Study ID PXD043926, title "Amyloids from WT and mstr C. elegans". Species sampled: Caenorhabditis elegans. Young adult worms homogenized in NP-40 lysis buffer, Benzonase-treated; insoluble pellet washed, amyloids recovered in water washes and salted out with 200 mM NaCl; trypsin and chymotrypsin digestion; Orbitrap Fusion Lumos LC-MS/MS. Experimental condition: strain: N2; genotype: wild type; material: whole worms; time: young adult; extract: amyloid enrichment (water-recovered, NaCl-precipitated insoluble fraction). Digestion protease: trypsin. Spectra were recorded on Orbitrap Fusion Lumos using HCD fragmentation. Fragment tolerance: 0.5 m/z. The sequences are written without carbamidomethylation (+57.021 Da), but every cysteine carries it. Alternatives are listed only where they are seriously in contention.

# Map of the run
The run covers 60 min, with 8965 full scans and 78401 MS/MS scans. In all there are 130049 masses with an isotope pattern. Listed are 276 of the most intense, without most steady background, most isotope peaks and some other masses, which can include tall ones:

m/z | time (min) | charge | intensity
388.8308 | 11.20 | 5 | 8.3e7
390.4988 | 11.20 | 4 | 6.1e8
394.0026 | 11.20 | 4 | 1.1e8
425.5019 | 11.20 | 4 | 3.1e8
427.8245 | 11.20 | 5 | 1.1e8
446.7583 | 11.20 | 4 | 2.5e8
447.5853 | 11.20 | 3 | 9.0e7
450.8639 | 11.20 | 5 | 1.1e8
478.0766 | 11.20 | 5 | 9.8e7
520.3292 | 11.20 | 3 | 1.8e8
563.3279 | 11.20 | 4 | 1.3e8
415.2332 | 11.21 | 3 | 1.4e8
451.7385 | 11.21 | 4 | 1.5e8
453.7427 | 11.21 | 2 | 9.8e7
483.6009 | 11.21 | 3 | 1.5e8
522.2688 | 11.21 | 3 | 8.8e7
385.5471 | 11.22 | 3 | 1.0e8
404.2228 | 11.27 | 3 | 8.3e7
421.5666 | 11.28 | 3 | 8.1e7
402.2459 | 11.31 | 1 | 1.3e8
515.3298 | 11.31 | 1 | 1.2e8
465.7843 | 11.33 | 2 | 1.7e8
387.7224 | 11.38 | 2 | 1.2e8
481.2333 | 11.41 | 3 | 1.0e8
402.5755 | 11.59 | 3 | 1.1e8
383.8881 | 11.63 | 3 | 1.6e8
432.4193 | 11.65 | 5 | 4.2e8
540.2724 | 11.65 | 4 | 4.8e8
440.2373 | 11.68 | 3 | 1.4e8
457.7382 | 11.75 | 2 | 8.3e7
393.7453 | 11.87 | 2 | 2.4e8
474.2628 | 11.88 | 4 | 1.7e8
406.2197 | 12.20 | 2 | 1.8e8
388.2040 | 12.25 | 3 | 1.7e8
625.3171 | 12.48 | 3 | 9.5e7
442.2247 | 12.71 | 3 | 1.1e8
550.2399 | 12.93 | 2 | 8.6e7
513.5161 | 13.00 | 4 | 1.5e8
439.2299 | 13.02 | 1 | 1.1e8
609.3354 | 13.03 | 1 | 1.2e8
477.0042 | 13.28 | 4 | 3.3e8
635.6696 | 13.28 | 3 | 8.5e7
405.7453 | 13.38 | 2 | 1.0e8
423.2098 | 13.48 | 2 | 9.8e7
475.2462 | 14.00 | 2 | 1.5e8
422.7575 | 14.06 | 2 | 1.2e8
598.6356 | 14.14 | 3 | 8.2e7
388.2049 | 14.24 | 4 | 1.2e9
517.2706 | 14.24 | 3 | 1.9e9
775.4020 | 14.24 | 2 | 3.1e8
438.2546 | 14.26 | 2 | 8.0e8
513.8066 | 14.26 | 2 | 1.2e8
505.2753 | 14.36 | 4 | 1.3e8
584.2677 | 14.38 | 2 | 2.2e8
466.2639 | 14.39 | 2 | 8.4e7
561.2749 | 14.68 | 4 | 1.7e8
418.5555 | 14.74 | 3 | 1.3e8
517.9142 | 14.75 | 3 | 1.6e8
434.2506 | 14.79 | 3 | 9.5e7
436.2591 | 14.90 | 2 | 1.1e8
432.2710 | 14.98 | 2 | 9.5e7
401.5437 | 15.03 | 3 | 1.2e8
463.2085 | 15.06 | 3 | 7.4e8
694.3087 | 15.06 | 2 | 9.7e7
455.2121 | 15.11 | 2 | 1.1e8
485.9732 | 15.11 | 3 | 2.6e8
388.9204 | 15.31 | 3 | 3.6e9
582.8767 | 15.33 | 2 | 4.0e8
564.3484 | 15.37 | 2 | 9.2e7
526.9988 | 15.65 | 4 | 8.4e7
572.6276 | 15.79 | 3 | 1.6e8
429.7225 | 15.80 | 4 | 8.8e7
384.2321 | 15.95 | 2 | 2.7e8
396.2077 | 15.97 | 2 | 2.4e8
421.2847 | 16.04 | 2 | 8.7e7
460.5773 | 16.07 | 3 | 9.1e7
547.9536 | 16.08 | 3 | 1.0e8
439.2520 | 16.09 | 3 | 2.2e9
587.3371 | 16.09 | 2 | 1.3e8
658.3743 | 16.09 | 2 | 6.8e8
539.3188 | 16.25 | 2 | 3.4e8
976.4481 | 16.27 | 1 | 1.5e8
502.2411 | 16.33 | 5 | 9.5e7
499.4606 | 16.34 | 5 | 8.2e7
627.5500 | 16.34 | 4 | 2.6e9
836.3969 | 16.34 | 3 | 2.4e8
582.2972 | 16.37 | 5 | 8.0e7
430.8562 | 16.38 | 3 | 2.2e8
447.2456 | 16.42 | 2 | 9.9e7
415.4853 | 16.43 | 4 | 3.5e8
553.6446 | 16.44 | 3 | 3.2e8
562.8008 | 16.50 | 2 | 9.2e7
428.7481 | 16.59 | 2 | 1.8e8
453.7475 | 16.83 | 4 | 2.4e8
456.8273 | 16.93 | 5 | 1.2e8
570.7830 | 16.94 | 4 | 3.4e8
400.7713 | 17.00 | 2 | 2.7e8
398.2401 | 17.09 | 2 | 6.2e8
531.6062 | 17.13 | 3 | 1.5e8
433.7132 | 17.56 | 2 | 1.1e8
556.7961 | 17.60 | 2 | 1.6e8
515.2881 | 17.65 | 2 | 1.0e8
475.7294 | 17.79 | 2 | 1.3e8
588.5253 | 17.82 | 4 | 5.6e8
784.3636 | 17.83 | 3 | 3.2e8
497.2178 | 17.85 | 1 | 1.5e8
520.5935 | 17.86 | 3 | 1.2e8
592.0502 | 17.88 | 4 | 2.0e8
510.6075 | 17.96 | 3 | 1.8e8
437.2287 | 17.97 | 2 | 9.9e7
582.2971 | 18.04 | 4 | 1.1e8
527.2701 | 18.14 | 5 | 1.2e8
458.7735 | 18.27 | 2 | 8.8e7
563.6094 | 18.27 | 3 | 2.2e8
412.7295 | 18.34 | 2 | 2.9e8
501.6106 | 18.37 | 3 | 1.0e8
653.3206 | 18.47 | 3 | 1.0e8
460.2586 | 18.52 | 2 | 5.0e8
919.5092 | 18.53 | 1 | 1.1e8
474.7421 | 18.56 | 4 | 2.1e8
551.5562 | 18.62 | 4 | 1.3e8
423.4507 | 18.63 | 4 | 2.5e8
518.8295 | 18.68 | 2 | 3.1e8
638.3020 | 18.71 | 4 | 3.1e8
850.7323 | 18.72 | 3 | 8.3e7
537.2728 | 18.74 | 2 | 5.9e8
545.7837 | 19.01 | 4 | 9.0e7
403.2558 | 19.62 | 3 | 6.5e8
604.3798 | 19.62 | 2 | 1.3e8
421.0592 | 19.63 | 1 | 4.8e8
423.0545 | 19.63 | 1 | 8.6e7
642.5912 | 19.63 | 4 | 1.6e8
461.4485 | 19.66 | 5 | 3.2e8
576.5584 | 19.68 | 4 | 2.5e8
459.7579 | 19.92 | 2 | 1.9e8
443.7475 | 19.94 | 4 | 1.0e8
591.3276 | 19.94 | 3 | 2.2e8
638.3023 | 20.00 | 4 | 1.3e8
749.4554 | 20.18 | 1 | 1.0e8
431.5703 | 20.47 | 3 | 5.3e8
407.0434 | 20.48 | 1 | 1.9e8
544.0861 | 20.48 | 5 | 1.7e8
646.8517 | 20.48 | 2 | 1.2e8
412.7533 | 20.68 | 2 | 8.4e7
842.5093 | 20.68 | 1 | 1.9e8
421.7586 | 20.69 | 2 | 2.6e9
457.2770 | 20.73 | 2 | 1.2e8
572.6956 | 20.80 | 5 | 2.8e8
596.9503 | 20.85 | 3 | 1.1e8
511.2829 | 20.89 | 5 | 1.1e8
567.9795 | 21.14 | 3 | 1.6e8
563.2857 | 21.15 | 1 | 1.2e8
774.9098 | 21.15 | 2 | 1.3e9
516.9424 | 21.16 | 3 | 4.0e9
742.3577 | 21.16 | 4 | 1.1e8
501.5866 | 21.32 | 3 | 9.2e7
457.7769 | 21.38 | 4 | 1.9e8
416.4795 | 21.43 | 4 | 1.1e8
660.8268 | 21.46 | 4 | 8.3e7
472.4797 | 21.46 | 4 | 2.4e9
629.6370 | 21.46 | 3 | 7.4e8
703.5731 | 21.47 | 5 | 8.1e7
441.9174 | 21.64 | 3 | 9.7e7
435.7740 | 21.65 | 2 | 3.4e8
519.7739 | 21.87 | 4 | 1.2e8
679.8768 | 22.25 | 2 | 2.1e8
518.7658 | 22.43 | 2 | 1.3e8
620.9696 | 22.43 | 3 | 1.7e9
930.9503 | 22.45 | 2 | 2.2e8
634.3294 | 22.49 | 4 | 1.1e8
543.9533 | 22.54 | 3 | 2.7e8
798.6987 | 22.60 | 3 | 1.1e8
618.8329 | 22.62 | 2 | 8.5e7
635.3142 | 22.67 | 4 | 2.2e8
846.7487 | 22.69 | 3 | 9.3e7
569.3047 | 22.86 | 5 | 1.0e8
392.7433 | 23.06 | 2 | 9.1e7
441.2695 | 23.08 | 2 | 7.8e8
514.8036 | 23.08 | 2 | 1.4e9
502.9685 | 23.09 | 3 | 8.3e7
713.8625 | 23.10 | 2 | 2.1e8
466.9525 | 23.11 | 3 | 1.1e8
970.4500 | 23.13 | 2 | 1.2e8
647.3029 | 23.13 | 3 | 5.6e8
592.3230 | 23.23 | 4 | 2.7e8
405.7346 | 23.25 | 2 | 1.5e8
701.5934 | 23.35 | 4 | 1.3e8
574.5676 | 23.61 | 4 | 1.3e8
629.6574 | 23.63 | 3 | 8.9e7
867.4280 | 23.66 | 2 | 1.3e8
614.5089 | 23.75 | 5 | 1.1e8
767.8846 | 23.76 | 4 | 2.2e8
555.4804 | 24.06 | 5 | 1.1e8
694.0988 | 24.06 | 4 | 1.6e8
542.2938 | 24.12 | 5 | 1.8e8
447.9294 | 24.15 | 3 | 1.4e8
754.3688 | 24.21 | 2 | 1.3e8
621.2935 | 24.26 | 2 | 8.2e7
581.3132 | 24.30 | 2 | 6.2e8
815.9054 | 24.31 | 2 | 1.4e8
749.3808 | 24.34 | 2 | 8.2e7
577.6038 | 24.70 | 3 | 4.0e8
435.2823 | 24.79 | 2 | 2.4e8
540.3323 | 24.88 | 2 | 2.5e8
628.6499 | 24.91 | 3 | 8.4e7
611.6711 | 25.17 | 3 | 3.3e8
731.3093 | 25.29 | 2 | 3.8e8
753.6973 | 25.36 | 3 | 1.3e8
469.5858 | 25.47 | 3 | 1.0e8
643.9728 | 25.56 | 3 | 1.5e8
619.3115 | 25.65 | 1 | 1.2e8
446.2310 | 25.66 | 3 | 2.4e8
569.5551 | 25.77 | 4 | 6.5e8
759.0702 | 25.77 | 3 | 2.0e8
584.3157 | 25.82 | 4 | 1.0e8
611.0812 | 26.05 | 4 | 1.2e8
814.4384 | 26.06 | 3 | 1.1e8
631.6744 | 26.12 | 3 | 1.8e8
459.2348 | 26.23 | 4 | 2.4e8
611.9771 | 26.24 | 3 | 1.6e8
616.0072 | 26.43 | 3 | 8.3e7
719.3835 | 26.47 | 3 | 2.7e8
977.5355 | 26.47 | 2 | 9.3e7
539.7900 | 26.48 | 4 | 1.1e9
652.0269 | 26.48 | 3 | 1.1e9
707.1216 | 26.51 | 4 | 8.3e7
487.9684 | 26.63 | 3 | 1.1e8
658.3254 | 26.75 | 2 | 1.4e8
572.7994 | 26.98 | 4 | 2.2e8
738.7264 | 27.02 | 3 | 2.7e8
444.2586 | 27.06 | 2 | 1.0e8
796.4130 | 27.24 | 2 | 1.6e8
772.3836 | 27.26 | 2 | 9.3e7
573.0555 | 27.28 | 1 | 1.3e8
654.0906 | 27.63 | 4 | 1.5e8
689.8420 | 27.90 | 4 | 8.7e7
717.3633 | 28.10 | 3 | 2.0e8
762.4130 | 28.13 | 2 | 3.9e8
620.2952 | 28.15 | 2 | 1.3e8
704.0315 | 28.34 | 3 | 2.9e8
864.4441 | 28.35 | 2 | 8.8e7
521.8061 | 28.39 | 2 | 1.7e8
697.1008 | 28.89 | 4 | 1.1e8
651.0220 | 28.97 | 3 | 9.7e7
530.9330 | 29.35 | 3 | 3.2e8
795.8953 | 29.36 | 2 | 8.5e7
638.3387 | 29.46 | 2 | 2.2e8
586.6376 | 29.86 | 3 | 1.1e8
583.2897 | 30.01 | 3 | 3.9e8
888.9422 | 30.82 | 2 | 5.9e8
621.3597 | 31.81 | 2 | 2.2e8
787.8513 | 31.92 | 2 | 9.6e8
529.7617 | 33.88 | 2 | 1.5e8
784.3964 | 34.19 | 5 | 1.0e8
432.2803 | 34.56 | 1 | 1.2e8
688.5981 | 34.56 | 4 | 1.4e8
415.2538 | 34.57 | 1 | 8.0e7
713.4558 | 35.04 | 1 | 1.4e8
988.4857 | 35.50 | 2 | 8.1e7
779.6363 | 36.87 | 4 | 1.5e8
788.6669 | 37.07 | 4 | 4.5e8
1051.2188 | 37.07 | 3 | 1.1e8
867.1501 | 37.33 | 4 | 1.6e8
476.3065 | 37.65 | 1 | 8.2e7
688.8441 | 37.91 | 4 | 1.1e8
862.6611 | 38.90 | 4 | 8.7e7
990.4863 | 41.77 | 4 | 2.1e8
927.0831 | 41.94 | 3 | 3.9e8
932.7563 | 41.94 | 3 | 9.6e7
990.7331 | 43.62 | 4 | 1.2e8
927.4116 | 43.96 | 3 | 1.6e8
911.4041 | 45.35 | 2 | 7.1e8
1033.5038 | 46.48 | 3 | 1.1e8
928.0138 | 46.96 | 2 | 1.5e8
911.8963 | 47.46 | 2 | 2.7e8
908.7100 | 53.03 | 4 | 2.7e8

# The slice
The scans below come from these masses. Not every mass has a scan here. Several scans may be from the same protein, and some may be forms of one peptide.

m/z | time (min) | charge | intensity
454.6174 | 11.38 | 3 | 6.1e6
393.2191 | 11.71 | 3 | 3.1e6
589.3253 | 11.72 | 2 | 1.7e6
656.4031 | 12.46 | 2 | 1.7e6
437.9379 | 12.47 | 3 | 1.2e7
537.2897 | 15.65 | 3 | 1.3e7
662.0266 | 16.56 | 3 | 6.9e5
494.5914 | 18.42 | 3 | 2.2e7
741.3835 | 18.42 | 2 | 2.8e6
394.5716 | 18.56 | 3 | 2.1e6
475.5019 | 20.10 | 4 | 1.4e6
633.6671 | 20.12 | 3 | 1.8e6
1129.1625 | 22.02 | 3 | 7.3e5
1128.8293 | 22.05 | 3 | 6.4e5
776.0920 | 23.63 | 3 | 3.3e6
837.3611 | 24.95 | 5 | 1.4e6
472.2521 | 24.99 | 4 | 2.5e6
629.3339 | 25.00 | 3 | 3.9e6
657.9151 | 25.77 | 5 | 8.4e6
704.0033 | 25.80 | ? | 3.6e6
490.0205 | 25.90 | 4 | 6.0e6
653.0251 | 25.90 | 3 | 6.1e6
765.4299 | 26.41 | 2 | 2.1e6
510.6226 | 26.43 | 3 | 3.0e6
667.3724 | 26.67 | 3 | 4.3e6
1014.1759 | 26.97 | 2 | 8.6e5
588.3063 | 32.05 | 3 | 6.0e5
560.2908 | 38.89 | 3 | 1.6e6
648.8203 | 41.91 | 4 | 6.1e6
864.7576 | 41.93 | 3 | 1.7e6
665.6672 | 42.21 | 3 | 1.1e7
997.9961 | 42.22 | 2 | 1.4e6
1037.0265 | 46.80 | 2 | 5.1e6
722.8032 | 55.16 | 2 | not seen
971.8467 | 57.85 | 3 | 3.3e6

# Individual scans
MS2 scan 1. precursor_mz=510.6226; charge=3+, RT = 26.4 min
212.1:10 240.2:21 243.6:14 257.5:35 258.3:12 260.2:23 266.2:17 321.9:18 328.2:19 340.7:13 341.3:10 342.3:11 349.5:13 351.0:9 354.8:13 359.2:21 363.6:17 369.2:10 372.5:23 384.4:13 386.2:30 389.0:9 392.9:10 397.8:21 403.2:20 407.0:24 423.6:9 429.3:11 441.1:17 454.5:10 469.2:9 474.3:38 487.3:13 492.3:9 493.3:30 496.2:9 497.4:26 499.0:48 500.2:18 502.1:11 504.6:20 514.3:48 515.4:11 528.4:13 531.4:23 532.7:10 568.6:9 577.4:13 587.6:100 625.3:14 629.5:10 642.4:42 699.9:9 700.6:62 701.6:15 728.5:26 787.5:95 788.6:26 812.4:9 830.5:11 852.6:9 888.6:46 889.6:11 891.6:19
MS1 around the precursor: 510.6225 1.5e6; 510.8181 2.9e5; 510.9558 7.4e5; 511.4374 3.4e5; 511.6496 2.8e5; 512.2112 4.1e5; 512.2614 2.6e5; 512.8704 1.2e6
Best candidate: KEGAQQTSLLDVLK
Conf.: confident
Runners-up: none found
Identified fragments: 257.5 [b_5++] | 260.2 [y_2] | 321.9 [b_6++] | 342.3 [y_3-NH3] | 359.2 [y_3] | 369.2 [b_4-NH3] | 386.2 [b_4] | 474.3 [y_4] | 496.2 [b_5-H2O] | 514.3 [b_5] | 515.4 [b_5 iso1] | 587.6 [y_5] | 625.3 [b_6-NH3] | 642.4 [b_6] | 700.6 [y_6] | 787.5 [y_7] | 788.6 [y_7 iso1] | 812.4 [b_8-H2O] | 888.6 [y_8] | 889.6 [y_8 iso1]

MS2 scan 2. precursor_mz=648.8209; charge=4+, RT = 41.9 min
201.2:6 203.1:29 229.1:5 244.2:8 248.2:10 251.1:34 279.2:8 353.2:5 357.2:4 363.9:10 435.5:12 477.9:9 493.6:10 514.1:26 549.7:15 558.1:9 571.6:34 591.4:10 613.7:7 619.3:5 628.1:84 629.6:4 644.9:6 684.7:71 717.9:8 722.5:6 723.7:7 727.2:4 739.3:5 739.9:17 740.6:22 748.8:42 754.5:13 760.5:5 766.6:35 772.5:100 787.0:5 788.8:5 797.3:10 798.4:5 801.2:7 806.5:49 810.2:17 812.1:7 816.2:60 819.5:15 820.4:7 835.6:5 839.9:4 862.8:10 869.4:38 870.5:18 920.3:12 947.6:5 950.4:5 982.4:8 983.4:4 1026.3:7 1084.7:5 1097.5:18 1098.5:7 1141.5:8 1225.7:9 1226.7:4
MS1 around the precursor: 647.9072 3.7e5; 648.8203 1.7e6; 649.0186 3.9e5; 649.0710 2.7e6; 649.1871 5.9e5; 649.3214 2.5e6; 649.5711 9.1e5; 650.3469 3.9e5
Best candidate: FMYRGVDLDQLLDMSREQFTK
Conf.: confident
Runners-up: none found
Identified fragments: 248.2 [y_2] | 251.1 [a_2] | 279.2 [b_2] | 435.5 [b_7++] | 514.1 [y_8++] | 549.7 [b_9++] | 571.6 [y_9++] | 628.1 [y_10++] | 684.7 [y_11++] | 748.8 [y_12++] | 754.5 [b_6] | 772.5 [y_19+++] | 816.2 [y_20+++ or b_20+++] | 862.8 [y_14++] | 869.4 [b_7] | 870.5 [b_7 iso1] | 920.3 [y_15++] | 982.4 [b_8] | 983.4 [b_8 iso1] | 1097.5 [b_9] | 1098.5 [b_9 iso1] | 1141.5 [y_9] | 1225.7 [b_10] | 1226.7 [b_10 iso1]

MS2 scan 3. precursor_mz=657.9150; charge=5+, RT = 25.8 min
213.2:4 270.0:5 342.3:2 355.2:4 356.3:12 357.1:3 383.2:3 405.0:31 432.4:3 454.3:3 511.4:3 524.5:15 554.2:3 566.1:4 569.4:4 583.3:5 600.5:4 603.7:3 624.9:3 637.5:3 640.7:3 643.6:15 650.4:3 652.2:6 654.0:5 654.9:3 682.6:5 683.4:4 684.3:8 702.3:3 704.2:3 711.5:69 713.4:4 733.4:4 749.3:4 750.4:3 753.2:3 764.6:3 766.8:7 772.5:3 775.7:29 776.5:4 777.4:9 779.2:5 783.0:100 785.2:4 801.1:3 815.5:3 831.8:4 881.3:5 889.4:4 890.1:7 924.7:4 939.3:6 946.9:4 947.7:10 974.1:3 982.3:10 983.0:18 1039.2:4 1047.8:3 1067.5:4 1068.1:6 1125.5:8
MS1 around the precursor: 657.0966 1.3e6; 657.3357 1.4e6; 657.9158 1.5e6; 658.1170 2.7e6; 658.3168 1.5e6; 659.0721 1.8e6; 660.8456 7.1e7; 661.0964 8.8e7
Best candidate: LHCTAQPMPDGLADDIEGGTVNARDEFKAR picked at isotope +1
Conf.: confident
Runners-up: none found
Identified fragments: 356.3 [b_6++ or y_3-H2O] | 405.0 [b_7++] | 583.3 [b_5] | 650.4 [y_5] | 711.5 [b_6] | 775.7 [y_14++] | 783.0 [y_22+++] | 982.3 [y_18++] | 1039.2 [y_19++] | 1125.5 [y_21++]

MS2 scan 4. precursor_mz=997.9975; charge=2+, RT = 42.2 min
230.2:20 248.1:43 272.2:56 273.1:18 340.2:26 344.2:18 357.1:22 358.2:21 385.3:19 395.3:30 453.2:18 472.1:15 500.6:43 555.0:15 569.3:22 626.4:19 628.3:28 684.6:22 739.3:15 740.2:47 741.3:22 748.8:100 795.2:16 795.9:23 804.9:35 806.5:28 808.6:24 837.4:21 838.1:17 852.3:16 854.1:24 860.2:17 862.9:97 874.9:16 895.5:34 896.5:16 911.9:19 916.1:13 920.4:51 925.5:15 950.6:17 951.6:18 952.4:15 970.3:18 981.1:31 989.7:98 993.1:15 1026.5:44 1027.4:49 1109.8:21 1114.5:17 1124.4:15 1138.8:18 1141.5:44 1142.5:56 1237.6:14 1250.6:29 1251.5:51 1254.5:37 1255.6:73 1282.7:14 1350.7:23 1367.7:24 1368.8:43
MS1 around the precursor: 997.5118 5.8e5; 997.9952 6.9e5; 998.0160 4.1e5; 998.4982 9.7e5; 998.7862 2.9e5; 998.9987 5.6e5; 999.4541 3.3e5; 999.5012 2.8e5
Compared with scan 2, this peptide measures about 597.27 Da lighter. Shared peaks include scan 2's y_2, y_9, y_11++, y_12++, y_14++ and y_15++. Shifted by that mass: scan 2's b_7 to 272.2 (b_3 here), b_8 to 385.3 (b_4 here), b_10 to 628.3 (b_6 here).
Best candidate: GVDLDQLLDMSREQFTK
Conf.: confident
Runners-up: none found
Identified fragments: 230.2 [y_2-H2O] | 248.1 [y_2] | 272.2 [b_3] | 357.1 [a_4] | 385.3 [b_4] | 395.3 [y_3] | 628.3 [b_6] | 684.6 [y_11++] | 748.8 [y_12++] | 808.6 [y_6] | 837.4 [b_8-NH3] | 862.9 [y_14++] | 895.5 [y_7] | 896.5 [y_7 iso1] | 920.4 [y_15++] | 1026.5 [y_8] | 1124.4 [y_9-NH3] | 1141.5 [y_9] | 1237.6 [y_10-NH3] | 1254.5 [y_10] | 1350.7 [y_11-NH3] | 1367.7 [y_11]

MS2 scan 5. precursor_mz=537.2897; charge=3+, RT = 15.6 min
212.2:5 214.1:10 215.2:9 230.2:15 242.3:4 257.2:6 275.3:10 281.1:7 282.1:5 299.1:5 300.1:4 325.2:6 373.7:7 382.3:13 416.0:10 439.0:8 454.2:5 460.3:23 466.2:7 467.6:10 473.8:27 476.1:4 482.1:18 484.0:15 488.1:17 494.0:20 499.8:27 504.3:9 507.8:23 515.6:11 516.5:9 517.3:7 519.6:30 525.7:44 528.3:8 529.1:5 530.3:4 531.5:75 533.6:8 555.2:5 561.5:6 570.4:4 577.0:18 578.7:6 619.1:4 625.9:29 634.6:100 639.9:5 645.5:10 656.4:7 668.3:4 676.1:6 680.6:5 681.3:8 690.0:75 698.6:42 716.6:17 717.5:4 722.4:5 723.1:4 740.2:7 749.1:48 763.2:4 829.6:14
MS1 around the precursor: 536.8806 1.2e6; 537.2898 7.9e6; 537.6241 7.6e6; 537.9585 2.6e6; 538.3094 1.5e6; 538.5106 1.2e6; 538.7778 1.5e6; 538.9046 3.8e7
Best candidate: (ac)-ATQDDAHLAELKKK
Conf.: confident
Runners-up: none found
Identified fragments: 275.3 [y_2] | 325.2 [b_3-H2O] | 382.3 [b_7-H2O++] | 439.0 [b_8-H2O++] | 484.0 [y_8++] | 519.6 [y_9++] | 531.5 [p-H2O+++] | 577.0 [y_10++] | 634.6 [y_11++] | 645.5 [y_5] | 698.6 [y_12++] | 716.6 [y_6] | 717.5 [y_6 iso1] | 749.1 [y_13++] | 829.6 [y_7]

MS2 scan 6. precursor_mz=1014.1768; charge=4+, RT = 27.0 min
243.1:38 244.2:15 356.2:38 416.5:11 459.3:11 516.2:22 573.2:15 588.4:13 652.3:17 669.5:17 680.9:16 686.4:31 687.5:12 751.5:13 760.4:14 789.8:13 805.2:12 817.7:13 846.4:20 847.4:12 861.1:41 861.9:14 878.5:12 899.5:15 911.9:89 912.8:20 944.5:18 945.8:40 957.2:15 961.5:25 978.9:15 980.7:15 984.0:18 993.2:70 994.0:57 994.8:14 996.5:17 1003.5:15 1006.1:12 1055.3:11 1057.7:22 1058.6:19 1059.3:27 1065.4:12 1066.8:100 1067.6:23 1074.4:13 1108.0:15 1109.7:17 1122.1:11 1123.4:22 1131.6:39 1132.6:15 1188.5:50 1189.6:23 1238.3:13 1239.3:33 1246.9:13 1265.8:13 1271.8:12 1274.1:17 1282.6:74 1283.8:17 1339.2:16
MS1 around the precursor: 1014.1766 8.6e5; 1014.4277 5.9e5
Best candidate: NQLCGLCGNNDDESTNEFYTSDN(deam)TETKDIEEFHR
Conf.: leaning
Runners-up: NQLCGLCGNNDDESTNEFYTSDNTETKDIEEFHR picked at isotope +1, doubtful
Either deamidation, or the instrument picked a heavier isotope.
Identified fragments for the first candidate: 243.1 [b_2] | 356.2 [b_3] | 459.3 [y_3] | 516.2 [b_4] | 573.2 [b_5] | 588.4 [y_4] | 686.4 [b_6] | 687.5 [b_6 iso1] | 760.4 [y_12++] | 846.4 [b_7] | 847.4 [b_7 iso1] | 911.9 [y_15++] | 961.5 [b_17++] | 1066.8 [y_17++] | 1131.6 [y_18++ or b_10] | 1188.5 [y_19++] | 1239.3 [y_20++] | 1282.6 [y_21++]

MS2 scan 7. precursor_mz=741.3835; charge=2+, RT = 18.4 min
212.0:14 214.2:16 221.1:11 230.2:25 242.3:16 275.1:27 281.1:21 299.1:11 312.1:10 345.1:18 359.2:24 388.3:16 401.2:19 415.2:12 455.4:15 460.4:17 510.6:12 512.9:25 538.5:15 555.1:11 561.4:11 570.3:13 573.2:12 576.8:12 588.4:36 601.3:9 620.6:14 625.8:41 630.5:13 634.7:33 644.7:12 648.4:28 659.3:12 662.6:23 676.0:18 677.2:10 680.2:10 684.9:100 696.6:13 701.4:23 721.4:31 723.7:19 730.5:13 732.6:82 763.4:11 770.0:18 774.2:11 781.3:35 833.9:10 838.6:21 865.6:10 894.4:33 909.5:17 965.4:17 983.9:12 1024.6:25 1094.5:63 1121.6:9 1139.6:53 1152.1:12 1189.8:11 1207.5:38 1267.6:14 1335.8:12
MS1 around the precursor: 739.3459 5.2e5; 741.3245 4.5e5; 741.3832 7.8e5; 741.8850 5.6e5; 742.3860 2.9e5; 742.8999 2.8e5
Against scan 5, the neutral mass is about 128.09 Da lighter. Recurring here: scan 5's y_2. Moved by the same mass, divided by the ion's charge: scan 5's y_6 to 588.4 (y_5 here), y_7 to 701.4 (y_6 here), y_9++ to 455.4 (y_8++ here), y_10++ to 512.9 (y_9++ here), y_12++ to 634.7 (y_11++ here).
Best candidate: (ac)-ATQDDAHLAELKK
Conf.: confident
Runners-up: none found
Identified fragments: 275.1 [y_2] | 388.3 [y_3] | 455.4 [y_8++] | 512.9 [y_9++] | 570.3 [y_5-H2O or y_10++] | 573.2 [b_5] | 588.4 [y_5] | 634.7 [y_11++] | 684.9 [y_12++] | 701.4 [y_6] | 732.6 [p-H2O++] | 763.4 [b_7-H2O] | 781.3 [b_7] | 838.6 [y_7] | 894.4 [b_8] | 909.5 [y_8] | 965.4 [b_9] | 1024.6 [y_9] | 1094.5 [b_10] | 1121.6 [y_10-H2O] | 1139.6 [y_10] | 1207.5 [b_11] | 1267.6 [y_11]

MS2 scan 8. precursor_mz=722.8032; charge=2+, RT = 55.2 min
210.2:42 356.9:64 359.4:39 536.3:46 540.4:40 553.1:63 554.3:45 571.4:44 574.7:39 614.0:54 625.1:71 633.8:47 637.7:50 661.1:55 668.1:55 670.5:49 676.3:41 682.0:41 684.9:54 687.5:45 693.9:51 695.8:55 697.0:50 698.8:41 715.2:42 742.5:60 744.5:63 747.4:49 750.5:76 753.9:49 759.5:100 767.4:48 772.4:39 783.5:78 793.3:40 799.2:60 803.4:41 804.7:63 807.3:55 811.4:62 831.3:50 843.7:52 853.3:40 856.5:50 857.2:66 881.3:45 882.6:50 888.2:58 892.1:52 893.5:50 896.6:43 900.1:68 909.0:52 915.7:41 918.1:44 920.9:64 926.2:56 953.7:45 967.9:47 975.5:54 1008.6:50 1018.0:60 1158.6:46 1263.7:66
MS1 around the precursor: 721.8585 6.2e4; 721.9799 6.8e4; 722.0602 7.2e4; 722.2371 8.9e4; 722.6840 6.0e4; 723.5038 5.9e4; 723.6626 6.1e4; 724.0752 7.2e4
Best candidate: unknown

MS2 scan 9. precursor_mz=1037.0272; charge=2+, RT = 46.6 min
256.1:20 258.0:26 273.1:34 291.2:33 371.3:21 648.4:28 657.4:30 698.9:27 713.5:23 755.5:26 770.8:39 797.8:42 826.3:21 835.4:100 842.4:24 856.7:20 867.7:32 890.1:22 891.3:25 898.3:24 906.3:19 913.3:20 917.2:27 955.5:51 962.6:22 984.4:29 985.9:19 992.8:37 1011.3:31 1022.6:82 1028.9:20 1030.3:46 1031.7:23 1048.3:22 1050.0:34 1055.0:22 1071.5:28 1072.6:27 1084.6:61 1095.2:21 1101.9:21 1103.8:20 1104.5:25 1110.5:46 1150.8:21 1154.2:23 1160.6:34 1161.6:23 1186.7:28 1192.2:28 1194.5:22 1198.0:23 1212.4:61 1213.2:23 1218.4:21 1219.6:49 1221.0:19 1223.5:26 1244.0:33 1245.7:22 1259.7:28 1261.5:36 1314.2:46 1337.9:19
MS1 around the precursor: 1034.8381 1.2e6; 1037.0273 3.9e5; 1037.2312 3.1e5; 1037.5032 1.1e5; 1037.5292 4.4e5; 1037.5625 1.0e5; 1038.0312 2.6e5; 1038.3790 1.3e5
Best candidate: VRNLTEEIEQTVQEIQGS
Conf.: confident
Runners-up: none found
Identified fragments: 256.1 [b_2] | 291.2 [y_3] | 657.4 [b_11++] | 713.5 [b_6] | 835.4 [b_14++] | 842.4 [b_7] | 955.5 [b_8] | 1084.6 [b_9] | 1194.5 [b_10-H2O] | 1212.4 [b_10] | 1213.2 [b_10 iso1]

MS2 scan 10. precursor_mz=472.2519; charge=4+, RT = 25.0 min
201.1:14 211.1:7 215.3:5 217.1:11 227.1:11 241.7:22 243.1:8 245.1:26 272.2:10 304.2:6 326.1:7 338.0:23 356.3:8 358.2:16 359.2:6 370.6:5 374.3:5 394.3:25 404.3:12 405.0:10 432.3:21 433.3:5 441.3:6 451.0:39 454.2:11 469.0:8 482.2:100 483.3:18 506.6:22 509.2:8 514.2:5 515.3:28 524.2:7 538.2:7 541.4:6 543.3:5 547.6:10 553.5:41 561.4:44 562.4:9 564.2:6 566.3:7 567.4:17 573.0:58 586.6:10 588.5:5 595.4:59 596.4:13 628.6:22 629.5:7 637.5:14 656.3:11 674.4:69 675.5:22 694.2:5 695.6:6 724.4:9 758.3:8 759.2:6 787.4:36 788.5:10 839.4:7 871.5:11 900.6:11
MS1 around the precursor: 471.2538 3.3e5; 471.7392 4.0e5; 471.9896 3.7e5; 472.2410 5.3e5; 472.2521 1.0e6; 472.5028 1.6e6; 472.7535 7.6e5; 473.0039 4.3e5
Best candidate: EVDRLEDELLLEKER
Conf.: confident
Runners-up: none found
Identified fragments: 201.1 [a_2] | 211.1 [b_2-H2O] | 304.2 [y_2] | 326.1 [b_3-H2O] | 338.0 [y_5++ or y_8-H2O+++] | 394.3 [y_6++] | 432.3 [y_3] | 433.3 [y_3 iso1] | 451.0 [y_7++] | 482.2 [b_4-H2O] | 515.3 [y_8++ or y_12+++] | 543.3 [y_4-H2O] | 553.5 [y_13+++] | 561.4 [y_4] | 562.4 [y_4 iso1] | 573.0 [y_9++] | 586.6 [y_14+++] | 595.4 [b_5-H2O] | 596.4 [b_5-H2O iso1] | 637.5 [y_10++] | 656.3 [y_5-H2O] | 674.4 [y_5] | 675.5 [y_5 iso1] | 724.4 [b_6-H2O] | 787.4 [y_6] | 788.5 [y_6 iso1] | 839.4 [b_7-H2O] | 900.6 [y_7]

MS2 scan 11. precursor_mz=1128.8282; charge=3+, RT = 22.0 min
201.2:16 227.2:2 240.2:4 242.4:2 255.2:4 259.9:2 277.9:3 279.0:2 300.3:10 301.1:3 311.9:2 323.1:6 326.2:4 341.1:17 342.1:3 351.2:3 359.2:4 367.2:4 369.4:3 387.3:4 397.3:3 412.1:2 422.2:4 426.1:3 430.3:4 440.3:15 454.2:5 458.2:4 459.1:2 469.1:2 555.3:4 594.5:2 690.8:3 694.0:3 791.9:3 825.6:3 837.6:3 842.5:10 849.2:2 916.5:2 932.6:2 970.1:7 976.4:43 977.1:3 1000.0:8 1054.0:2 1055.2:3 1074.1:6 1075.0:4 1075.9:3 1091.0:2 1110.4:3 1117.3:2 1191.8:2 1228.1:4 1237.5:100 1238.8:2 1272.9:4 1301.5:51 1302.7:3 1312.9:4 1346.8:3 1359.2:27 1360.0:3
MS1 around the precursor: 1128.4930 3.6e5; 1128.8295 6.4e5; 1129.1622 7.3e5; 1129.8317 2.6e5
Best candidate: TVVSAPIDGAPGTATCSDTTTPERCSGCCQAR picked at isotope +1
Conf.: fairly confident
Runners-up: none found
Identified fragments: 201.2 [b_2] | 300.3 [b_3] | 387.3 [b_4] | 440.3 [b_5-H2O] | 458.2 [b_5] | 555.3 [b_6] | 976.4 [y_27+++] | 1000.0 [y_28+++] | 1074.1 [y_18++] | 1301.5 [y_24++]

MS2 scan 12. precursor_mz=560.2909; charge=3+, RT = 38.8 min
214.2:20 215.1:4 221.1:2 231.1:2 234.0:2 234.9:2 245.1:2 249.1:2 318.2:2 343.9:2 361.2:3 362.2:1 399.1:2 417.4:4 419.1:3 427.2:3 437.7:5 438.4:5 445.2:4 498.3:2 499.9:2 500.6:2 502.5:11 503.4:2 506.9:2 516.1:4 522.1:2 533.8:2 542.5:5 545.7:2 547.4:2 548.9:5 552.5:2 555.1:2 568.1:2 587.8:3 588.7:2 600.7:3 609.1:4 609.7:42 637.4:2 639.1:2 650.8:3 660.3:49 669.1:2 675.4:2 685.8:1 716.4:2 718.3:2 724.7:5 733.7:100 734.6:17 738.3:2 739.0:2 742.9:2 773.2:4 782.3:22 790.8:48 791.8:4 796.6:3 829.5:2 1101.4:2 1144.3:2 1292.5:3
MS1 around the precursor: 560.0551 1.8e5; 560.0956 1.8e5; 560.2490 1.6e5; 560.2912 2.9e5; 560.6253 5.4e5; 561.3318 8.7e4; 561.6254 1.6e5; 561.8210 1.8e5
Best candidate: VNFTVDEIRALMDR
Conf.: fairly confident
Runners-up: none found
Identified fragments: 214.2 [b_2] | 361.2 [b_3] | 437.7 [y_7++] | 445.2 [b_4-NH3] | 502.5 [y_8++] | 609.7 [y_10++] | 660.3 [y_11++] | 733.7 [y_12++] | 782.3 [y_13-NH3++] | 790.8 [y_13++]

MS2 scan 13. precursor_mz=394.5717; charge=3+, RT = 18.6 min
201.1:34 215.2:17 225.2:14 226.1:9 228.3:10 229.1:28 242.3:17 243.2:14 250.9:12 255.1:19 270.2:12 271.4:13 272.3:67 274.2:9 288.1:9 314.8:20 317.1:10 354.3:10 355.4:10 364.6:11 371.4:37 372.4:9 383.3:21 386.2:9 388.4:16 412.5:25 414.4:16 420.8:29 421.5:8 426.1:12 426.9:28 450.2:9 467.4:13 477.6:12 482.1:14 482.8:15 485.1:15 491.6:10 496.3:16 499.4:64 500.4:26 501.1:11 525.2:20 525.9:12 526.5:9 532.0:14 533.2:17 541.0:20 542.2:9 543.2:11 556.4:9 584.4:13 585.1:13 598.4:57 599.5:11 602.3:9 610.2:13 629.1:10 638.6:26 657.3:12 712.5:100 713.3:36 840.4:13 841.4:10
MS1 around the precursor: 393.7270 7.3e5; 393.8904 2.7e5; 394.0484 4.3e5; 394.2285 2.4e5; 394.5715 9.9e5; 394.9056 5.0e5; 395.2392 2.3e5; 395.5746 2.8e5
Best candidate: VELKNVQVPR
Conf.: confident
Runners-up: none found
Identified fragments: 201.1 [a_2] | 229.1 [b_2] | 272.3 [y_2] | 354.3 [y_3-NH3] | 371.4 [y_3] | 372.4 [y_3 iso1] | 420.8 [y_7++] | 477.6 [y_8++] | 499.4 [y_4] | 500.4 [y_4 iso1] | 584.4 [b_5] | 598.4 [y_5] | 599.5 [y_5 iso1] | 712.5 [y_6] | 713.3 [y_6 iso1]

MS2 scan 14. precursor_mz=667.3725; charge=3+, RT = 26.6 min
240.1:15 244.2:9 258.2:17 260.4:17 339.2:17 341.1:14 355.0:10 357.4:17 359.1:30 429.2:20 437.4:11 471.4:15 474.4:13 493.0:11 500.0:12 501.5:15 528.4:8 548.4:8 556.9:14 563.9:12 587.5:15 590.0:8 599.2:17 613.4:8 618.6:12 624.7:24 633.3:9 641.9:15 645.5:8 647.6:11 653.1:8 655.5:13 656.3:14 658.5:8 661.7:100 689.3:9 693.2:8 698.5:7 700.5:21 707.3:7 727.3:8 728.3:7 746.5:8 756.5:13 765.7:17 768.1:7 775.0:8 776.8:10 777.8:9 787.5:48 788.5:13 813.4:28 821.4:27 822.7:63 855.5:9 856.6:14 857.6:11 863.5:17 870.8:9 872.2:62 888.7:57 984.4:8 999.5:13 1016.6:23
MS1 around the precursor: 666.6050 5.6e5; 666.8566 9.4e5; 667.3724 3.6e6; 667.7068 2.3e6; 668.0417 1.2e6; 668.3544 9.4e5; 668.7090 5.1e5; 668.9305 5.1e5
Compared with scan 1, this peptide measures about 470.25 Da heavier. The peaks in common include that scan's y_2, y_3, y_4, y_5, y_6, y_7 and y_8. Moved by the same mass, divided by the ion's charge: that scan's b_4 to 856.6 (b_8 here), b_5 to 984.4 (b_9 here), b_5++ to 493.0 (b_9++ here), b_6++ to 556.9 (b_10++ here).
Best candidate: (ac)-SKVNKEGAQQTSLLDVLK
Conf.: confident
Runners-up: none found
Identified fragments: 240.1 [b_2-H2O] | 258.2 [b_2] | 260.4 [y_2] | 339.2 [b_3-H2O] | 357.4 [b_3] | 359.1 [y_3] | 471.4 [b_4] | 474.4 [y_4] | 493.0 [b_9++] | 556.9 [b_10++] | 587.5 [y_5] | 624.7 [y_17+++] | 661.7 [p-H2O+++] | 698.5 [b_13-H2O++] | 700.5 [y_6] | 707.3 [b_13++] | 765.7 [y_14++] | 787.5 [y_7] | 788.5 [y_7 iso1] | 821.4 [b_15++] | 822.7 [y_15++] | 856.6 [b_8] | 872.2 [y_16++] | 888.7 [y_8] | 984.4 [b_9] | 1016.6 [y_9]

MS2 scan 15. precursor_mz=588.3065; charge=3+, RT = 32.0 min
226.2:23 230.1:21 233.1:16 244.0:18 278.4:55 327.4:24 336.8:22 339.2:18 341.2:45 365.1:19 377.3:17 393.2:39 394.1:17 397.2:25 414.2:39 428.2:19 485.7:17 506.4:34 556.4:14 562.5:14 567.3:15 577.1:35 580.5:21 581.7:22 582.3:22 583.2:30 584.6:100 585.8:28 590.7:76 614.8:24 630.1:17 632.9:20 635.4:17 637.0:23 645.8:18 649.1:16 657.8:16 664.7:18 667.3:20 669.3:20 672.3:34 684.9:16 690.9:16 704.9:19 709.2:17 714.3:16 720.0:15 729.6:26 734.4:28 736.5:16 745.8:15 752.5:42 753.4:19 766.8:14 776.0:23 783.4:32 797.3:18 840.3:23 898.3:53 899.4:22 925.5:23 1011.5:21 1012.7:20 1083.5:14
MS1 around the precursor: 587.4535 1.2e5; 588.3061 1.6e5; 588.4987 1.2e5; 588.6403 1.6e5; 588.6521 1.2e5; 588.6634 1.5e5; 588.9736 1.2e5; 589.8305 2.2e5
Best candidate: GLKEGVPALDNYLDKM
Conf.: confident
Runners-up: none found
Identified fragments: 278.4 [y_2] | 341.2 [b_7++] | 393.2 [y_3] | 428.2 [b_4] | 506.4 [y_4 or y_8++] | 584.6 [b_6] | 590.7 [y_10++] | 669.3 [y_5] | 752.5 [b_8] | 753.4 [b_8 iso1] | 783.4 [y_6] | 797.3 [y_14++] | 898.3 [y_7] | 899.4 [y_7 iso1] | 1011.5 [y_8]

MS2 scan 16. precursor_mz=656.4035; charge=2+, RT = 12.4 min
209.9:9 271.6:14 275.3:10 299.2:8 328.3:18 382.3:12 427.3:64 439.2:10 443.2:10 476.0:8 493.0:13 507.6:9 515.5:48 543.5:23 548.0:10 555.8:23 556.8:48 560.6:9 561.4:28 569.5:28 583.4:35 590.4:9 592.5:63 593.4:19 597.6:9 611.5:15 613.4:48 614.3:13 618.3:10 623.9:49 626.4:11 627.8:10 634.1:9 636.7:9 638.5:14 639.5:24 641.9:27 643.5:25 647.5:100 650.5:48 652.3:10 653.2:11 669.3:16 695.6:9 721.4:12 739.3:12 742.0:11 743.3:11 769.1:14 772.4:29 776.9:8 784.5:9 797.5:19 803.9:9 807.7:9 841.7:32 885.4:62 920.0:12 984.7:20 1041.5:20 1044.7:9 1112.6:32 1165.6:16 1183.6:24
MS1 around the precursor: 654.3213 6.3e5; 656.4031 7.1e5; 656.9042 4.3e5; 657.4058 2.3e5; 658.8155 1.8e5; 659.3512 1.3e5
Best candidate: KAAGVLEKPATVK
Conf.: confident
Runners-up: none found
Identified fragments: 328.3 [b_4] | 427.3 [b_5] | 493.0 [y_9++] | 515.5 [y_5] | 556.8 [y_11++] | 583.4 [b_12++ or y_12-H2O++] | 592.5 [y_12++] | 626.4 [y_6-NH3] | 643.5 [y_6] | 647.5 [p-H2O++] | 652.3 [b_7-NH3] | 669.3 [b_7] | 772.4 [y_7] | 797.5 [b_8] | 885.4 [y_8] | 984.7 [y_9] | 1041.5 [y_10] | 1112.6 [y_11] | 1165.6 [b_12] | 1183.6 [y_12]

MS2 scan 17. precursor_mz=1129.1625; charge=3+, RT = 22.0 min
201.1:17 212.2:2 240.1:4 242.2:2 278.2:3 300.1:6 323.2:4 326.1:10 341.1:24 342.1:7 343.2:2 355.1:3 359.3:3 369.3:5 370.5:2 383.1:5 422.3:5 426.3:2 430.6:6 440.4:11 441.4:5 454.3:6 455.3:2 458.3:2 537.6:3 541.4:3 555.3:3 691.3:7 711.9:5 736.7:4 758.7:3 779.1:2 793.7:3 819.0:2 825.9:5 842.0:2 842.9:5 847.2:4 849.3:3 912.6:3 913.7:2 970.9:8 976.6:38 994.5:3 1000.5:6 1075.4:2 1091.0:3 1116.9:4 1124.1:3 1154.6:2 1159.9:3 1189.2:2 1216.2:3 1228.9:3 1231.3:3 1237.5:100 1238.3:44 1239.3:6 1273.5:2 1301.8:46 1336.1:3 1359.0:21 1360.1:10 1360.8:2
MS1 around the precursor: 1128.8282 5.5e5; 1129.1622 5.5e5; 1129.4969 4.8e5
Best candidate: TVVSAPIDGAPGTATCSDTTTPERCSGCCQ(deam)AR picked at isotope +1
Conf.: leaning
Runners-up: TVVSAPIDGAPGTATCSDTTTPERCSGCCQAR picked at isotope +2, doubtful
Either deamidation, or the instrument picked a heavier isotope.
Identified fragments for the first candidate: 201.1 [b_2] | 300.1 [b_3] | 440.4 [b_5-H2O] | 458.3 [b_5] | 555.3 [b_6] | 976.6 [y_27+++] | 1189.2 [y_21++] | 1237.5 [b_14 or y_22++] | 1301.8 [y_24++] | 1359.0 [y_25++]

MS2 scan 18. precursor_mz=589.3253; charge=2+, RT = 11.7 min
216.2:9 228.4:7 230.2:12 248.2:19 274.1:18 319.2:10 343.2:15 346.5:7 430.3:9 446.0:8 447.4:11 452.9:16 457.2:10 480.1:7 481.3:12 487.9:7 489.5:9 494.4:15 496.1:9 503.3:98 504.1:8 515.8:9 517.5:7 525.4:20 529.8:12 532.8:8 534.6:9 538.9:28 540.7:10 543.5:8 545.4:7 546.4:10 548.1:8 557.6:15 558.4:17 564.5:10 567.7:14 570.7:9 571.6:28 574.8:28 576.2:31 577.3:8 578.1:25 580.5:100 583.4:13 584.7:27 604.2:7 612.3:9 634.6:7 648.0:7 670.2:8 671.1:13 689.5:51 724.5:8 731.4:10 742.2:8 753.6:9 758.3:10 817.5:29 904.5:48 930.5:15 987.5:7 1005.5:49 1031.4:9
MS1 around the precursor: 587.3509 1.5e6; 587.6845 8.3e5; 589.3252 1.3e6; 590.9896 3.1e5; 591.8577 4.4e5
Best candidate: TATSKLEQATK
Conf.: confident
Runners-up: none found
Identified fragments: 230.2 [y_2-H2O] | 248.2 [y_2] | 274.1 [b_3] | 319.2 [y_3] | 343.2 [b_4-H2O] | 430.3 [y_4-NH3 or b_8++] | 452.9 [y_8++] | 503.3 [y_9++] | 538.9 [y_10++] | 576.2 [y_5] | 577.3 [y_5 iso1] | 580.5 [p-H2O++] | 689.5 [y_6] | 731.4 [b_7] | 817.5 [y_7] | 904.5 [y_8] | 930.5 [b_9] | 987.5 [y_9-H2O] | 1005.5 [y_9]

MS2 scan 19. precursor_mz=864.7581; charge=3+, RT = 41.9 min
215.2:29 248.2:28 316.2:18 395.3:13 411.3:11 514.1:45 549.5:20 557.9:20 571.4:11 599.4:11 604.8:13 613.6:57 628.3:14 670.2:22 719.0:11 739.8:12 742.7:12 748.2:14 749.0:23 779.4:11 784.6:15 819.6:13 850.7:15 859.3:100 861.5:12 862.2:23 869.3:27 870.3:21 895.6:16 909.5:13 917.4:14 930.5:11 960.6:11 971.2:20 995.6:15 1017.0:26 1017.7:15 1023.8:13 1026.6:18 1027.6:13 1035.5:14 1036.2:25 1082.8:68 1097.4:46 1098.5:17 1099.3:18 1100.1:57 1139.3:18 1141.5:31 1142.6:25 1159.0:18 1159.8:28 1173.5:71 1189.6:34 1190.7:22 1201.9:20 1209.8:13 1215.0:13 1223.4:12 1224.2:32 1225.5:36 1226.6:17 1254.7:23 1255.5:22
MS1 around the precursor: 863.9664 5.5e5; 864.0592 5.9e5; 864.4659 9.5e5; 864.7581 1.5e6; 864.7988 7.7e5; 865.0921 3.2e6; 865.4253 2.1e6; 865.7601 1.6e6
Same neutral mass as scan 2, in a different charge state and at about the same time. The peaks in common include scan 2's b_7, b_9, b_10, y_2, y_8++, y_9 and y_9++.
Best candidate: FMYRGVDLDQLLDMSREQFTK
Conf.: confident
Runners-up: none found
Identified fragments: 248.2 [y_2] | 395.3 [y_3] | 514.1 [y_8++] | 571.4 [y_9++] | 613.6 [b_10++ or y_15+++] | 670.2 [b_11++] | 748.2 [y_12++] | 869.3 [b_7] | 895.6 [y_7] | 971.2 [b_16++] | 1026.6 [y_8 or b_17-H2O++] | 1035.5 [b_17++] | 1097.4 [b_9] | 1098.5 [b_9 iso1] | 1141.5 [y_9] | 1142.6 [y_9 iso1] | 1173.5 [b_19++] | 1223.4 [b_20++ or y_20++] | 1225.5 [b_10] | 1226.6 [b_10 iso1] | 1254.7 [y_10]

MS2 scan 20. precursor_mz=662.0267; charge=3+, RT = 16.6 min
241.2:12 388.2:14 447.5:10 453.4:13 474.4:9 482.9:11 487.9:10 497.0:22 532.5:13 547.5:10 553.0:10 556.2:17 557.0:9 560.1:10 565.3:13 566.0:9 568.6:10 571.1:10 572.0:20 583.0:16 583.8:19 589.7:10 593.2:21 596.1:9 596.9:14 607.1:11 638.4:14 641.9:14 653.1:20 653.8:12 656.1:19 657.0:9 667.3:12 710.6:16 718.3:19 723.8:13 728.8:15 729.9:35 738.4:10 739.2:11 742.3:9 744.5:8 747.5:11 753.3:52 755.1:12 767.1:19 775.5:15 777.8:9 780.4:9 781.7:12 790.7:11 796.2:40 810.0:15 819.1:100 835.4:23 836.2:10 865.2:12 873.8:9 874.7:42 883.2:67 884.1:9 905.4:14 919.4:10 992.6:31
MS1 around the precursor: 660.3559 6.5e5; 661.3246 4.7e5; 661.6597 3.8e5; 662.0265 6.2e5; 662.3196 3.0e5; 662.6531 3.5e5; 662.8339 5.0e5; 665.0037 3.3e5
Best candidate: SVKHLLNEASGSVCKVQK
Conf.: confident
Runners-up: none found
Identified fragments: 497.0 [y_9++ or b_9++] | 532.5 [y_10++] | 547.5 [b_5-H2O] | 565.3 [b_5] | 596.9 [y_11++] | 710.6 [y_13++] | 767.1 [y_14++] | 775.5 [b_7-NH3] | 905.4 [y_8] | 919.4 [b_17++] | 992.6 [y_9 or b_9]

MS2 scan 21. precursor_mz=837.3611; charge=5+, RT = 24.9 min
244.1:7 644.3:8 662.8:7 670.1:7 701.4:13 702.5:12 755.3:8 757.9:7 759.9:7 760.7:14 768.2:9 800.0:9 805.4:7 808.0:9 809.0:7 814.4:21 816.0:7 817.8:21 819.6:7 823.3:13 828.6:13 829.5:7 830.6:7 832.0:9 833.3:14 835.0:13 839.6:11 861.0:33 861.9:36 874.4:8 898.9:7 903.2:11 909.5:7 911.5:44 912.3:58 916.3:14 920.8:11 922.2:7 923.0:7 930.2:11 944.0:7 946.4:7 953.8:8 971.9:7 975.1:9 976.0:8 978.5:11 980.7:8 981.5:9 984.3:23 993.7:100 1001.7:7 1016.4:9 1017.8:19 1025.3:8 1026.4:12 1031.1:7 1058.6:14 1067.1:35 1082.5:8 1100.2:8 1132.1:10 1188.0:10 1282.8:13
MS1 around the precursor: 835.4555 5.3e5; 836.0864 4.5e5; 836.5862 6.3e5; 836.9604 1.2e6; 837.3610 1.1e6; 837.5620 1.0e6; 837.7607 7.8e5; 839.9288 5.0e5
Best candidate: KNQLCGLCGNNDDESTNEFYTSDNTETKDIEEFHR picked at isotope +2
Conf.: leaning
Runners-up: KNQLCGLCGNNDDESTNEFYTSDN(deam)TETKDIEEFHR picked at isotope +1, doubtful
Either deamidation, or the instrument picked a heavier isotope.
Identified fragments for the first candidate: 644.3 [b_5] | 701.4 [b_6] | 759.9 [y_12++] | 814.4 [b_7] | 861.0 [y_14++] | 911.5 [y_15++] | 946.4 [a_8] | 975.1 [y_24+++] | 1016.4 [b_18-H2O++] | 1025.3 [b_18++] | 1188.0 [y_19++]

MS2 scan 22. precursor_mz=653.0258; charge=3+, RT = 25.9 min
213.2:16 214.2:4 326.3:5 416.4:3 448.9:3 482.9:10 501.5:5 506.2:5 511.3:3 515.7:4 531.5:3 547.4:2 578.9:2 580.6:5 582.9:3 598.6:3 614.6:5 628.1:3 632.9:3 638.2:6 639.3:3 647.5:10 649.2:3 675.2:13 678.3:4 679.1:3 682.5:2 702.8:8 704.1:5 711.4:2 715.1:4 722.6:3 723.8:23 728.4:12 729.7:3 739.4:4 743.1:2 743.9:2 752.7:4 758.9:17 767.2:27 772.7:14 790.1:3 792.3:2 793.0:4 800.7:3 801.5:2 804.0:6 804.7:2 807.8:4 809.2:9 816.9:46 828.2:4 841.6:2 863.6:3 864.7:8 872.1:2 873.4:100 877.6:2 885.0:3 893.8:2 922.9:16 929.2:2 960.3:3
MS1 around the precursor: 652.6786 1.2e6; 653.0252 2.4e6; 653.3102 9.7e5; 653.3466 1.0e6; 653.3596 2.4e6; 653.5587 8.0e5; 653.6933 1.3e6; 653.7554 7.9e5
Best candidate: IVLVEEDLERTEDRLK
Conf.: confident
Runners-up: none found
Identified fragments: 213.2 [b_2] | 326.3 [b_3] | 416.4 [y_3] | 702.8 [y_11++] | 767.2 [y_12++] | 816.9 [y_13++] | 873.4 [y_14++] | 922.9 [y_15++]

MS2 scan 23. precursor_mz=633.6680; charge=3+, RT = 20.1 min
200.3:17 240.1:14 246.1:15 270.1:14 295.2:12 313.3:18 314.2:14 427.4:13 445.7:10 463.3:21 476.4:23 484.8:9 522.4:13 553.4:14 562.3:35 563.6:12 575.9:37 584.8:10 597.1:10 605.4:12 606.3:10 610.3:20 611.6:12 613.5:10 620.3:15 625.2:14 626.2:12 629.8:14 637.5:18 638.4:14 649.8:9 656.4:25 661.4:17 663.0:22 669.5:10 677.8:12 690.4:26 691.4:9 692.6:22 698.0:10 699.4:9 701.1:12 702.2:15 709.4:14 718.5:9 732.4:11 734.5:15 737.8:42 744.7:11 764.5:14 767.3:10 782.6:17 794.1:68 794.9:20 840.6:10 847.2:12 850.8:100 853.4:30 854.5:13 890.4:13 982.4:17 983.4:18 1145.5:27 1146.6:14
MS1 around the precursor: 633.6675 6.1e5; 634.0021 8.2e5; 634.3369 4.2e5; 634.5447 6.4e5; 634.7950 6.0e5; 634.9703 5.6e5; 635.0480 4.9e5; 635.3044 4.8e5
Best candidate: AKILAEKYEYDVTEAR
Conf.: confident
Runners-up: none found
Identified fragments: 200.3 [b_2] | 246.1 [y_2] | 295.2 [b_3-H2O] | 313.3 [b_3] | 427.4 [y_7++] | 476.4 [y_4] | 575.9 [b_15+++] | 605.4 [b_10++] | 610.3 [y_15+++] | 637.5 [y_10++] | 663.0 [b_11++] | 690.4 [y_6] | 691.4 [y_6 iso1] | 702.2 [y_11++] | 737.8 [y_12++] | 794.1 [y_13++] | 850.8 [y_14++] | 853.4 [y_7] | 854.5 [y_7 iso1] | 982.4 [y_8] | 1145.5 [y_9] | 1146.6 [y_9 iso1]

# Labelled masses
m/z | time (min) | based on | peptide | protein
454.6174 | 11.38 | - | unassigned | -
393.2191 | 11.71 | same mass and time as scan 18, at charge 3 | TATSKLEQATK | lev-11
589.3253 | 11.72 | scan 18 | TATSKLEQATK | lev-11
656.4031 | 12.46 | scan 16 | KAAGVLEKPATVK | rps-15
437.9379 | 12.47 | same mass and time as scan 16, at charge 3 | KAAGVLEKPATVK | rps-15
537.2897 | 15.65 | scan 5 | (ac)-ATQDDAHLAELKKK | rps-15
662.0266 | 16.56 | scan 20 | SVKHLLNEASGSVCKVQK | vit-1
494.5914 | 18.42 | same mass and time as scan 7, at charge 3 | (ac)-ATQDDAHLAELKK | rps-15
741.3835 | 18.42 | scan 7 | (ac)-ATQDDAHLAELKK | rps-15
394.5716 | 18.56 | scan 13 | VELKNVQVPR | vit-1
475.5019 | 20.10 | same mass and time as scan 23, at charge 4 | AKILAEKYEYDVTEAR | eef-2
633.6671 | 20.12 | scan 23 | AKILAEKYEYDVTEAR | eef-2
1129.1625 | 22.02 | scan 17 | TVVSAPIDGAPGTATCSDTTTPERCSGCCQ(deam)AR picked at isotope +1 (uncertain) | Secreted protein (Q23258)
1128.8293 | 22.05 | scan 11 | TVVSAPIDGAPGTATCSDTTTPERCSGCCQAR picked at isotope +1 | Secreted protein (Q23258)
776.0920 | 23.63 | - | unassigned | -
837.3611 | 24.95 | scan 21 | KNQLCGLCGNNDDESTNEFYTSDNTETKDIEEFHR picked at isotope +2 (uncertain) | vit-1
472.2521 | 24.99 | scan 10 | EVDRLEDELLLEKER | lev-11
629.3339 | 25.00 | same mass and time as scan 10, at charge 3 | EVDRLEDELLLEKER | lev-11
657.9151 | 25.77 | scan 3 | LHCTAQPMPDGLADDIEGGTVNARDEFKAR picked at isotope +1 | eef-2
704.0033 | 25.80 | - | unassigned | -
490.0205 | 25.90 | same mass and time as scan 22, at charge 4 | IVLVEEDLERTEDRLK | lev-11
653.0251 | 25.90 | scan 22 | IVLVEEDLERTEDRLK | lev-11
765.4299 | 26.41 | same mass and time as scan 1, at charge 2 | KEGAQQTSLLDVLK | lev-11
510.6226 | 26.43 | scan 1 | KEGAQQTSLLDVLK | lev-11
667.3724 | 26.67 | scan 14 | (ac)-SKVNKEGAQQTSLLDVLK | lev-11
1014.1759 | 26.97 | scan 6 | NQLCGLCGNNDDESTNEFYTSDN(deam)TETKDIEEFHR (uncertain) | vit-1
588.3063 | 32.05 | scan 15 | GLKEGVPALDNYLDKM | eef-2
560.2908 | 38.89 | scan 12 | VNFTVDEIRALMDR | eef-2
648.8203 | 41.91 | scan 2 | FMYRGVDLDQLLDMSREQFTK | rps-15
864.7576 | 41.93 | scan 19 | FMYRGVDLDQLLDMSREQFTK | rps-15
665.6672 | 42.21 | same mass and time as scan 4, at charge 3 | GVDLDQLLDMSREQFTK | rps-15
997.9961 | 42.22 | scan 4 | GVDLDQLLDMSREQFTK | rps-15
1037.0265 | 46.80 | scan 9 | VRNLTEEIEQTVQEIQGS | lev-11
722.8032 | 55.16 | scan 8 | unassigned | -
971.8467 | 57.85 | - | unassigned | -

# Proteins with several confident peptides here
- Scans 1, 9, 10, 14, 18 and 22: 6 peptides of Tropomyosin isoforms c/e (lev-11, Q27249). These scans cover residues 2-19, 64-90 and 224-256 of its 256 residues.
- Scans 2, 4, 5, 7, 16 and 19: 5 peptides of Small ribosomal subunit protein uS19 (rps-15, Q9XVP0). These scans cover residues 2-15, 21-41 and 71-83 of its 151 residues.
- Scans 3, 12, 15 and 23: 4 peptides of Elongation factor 2 (eef-2, P29691). These scans cover residues 2-15, 596-641 and 837-852 of its 852 residues.
- Scans 6, 13, 20 and 21: 4 peptides of Vitellogenin-1 (vit-1, P55155). These scans cover residues 1280-1289, 1299-1316 and 1435-1469 of its 1616 residues.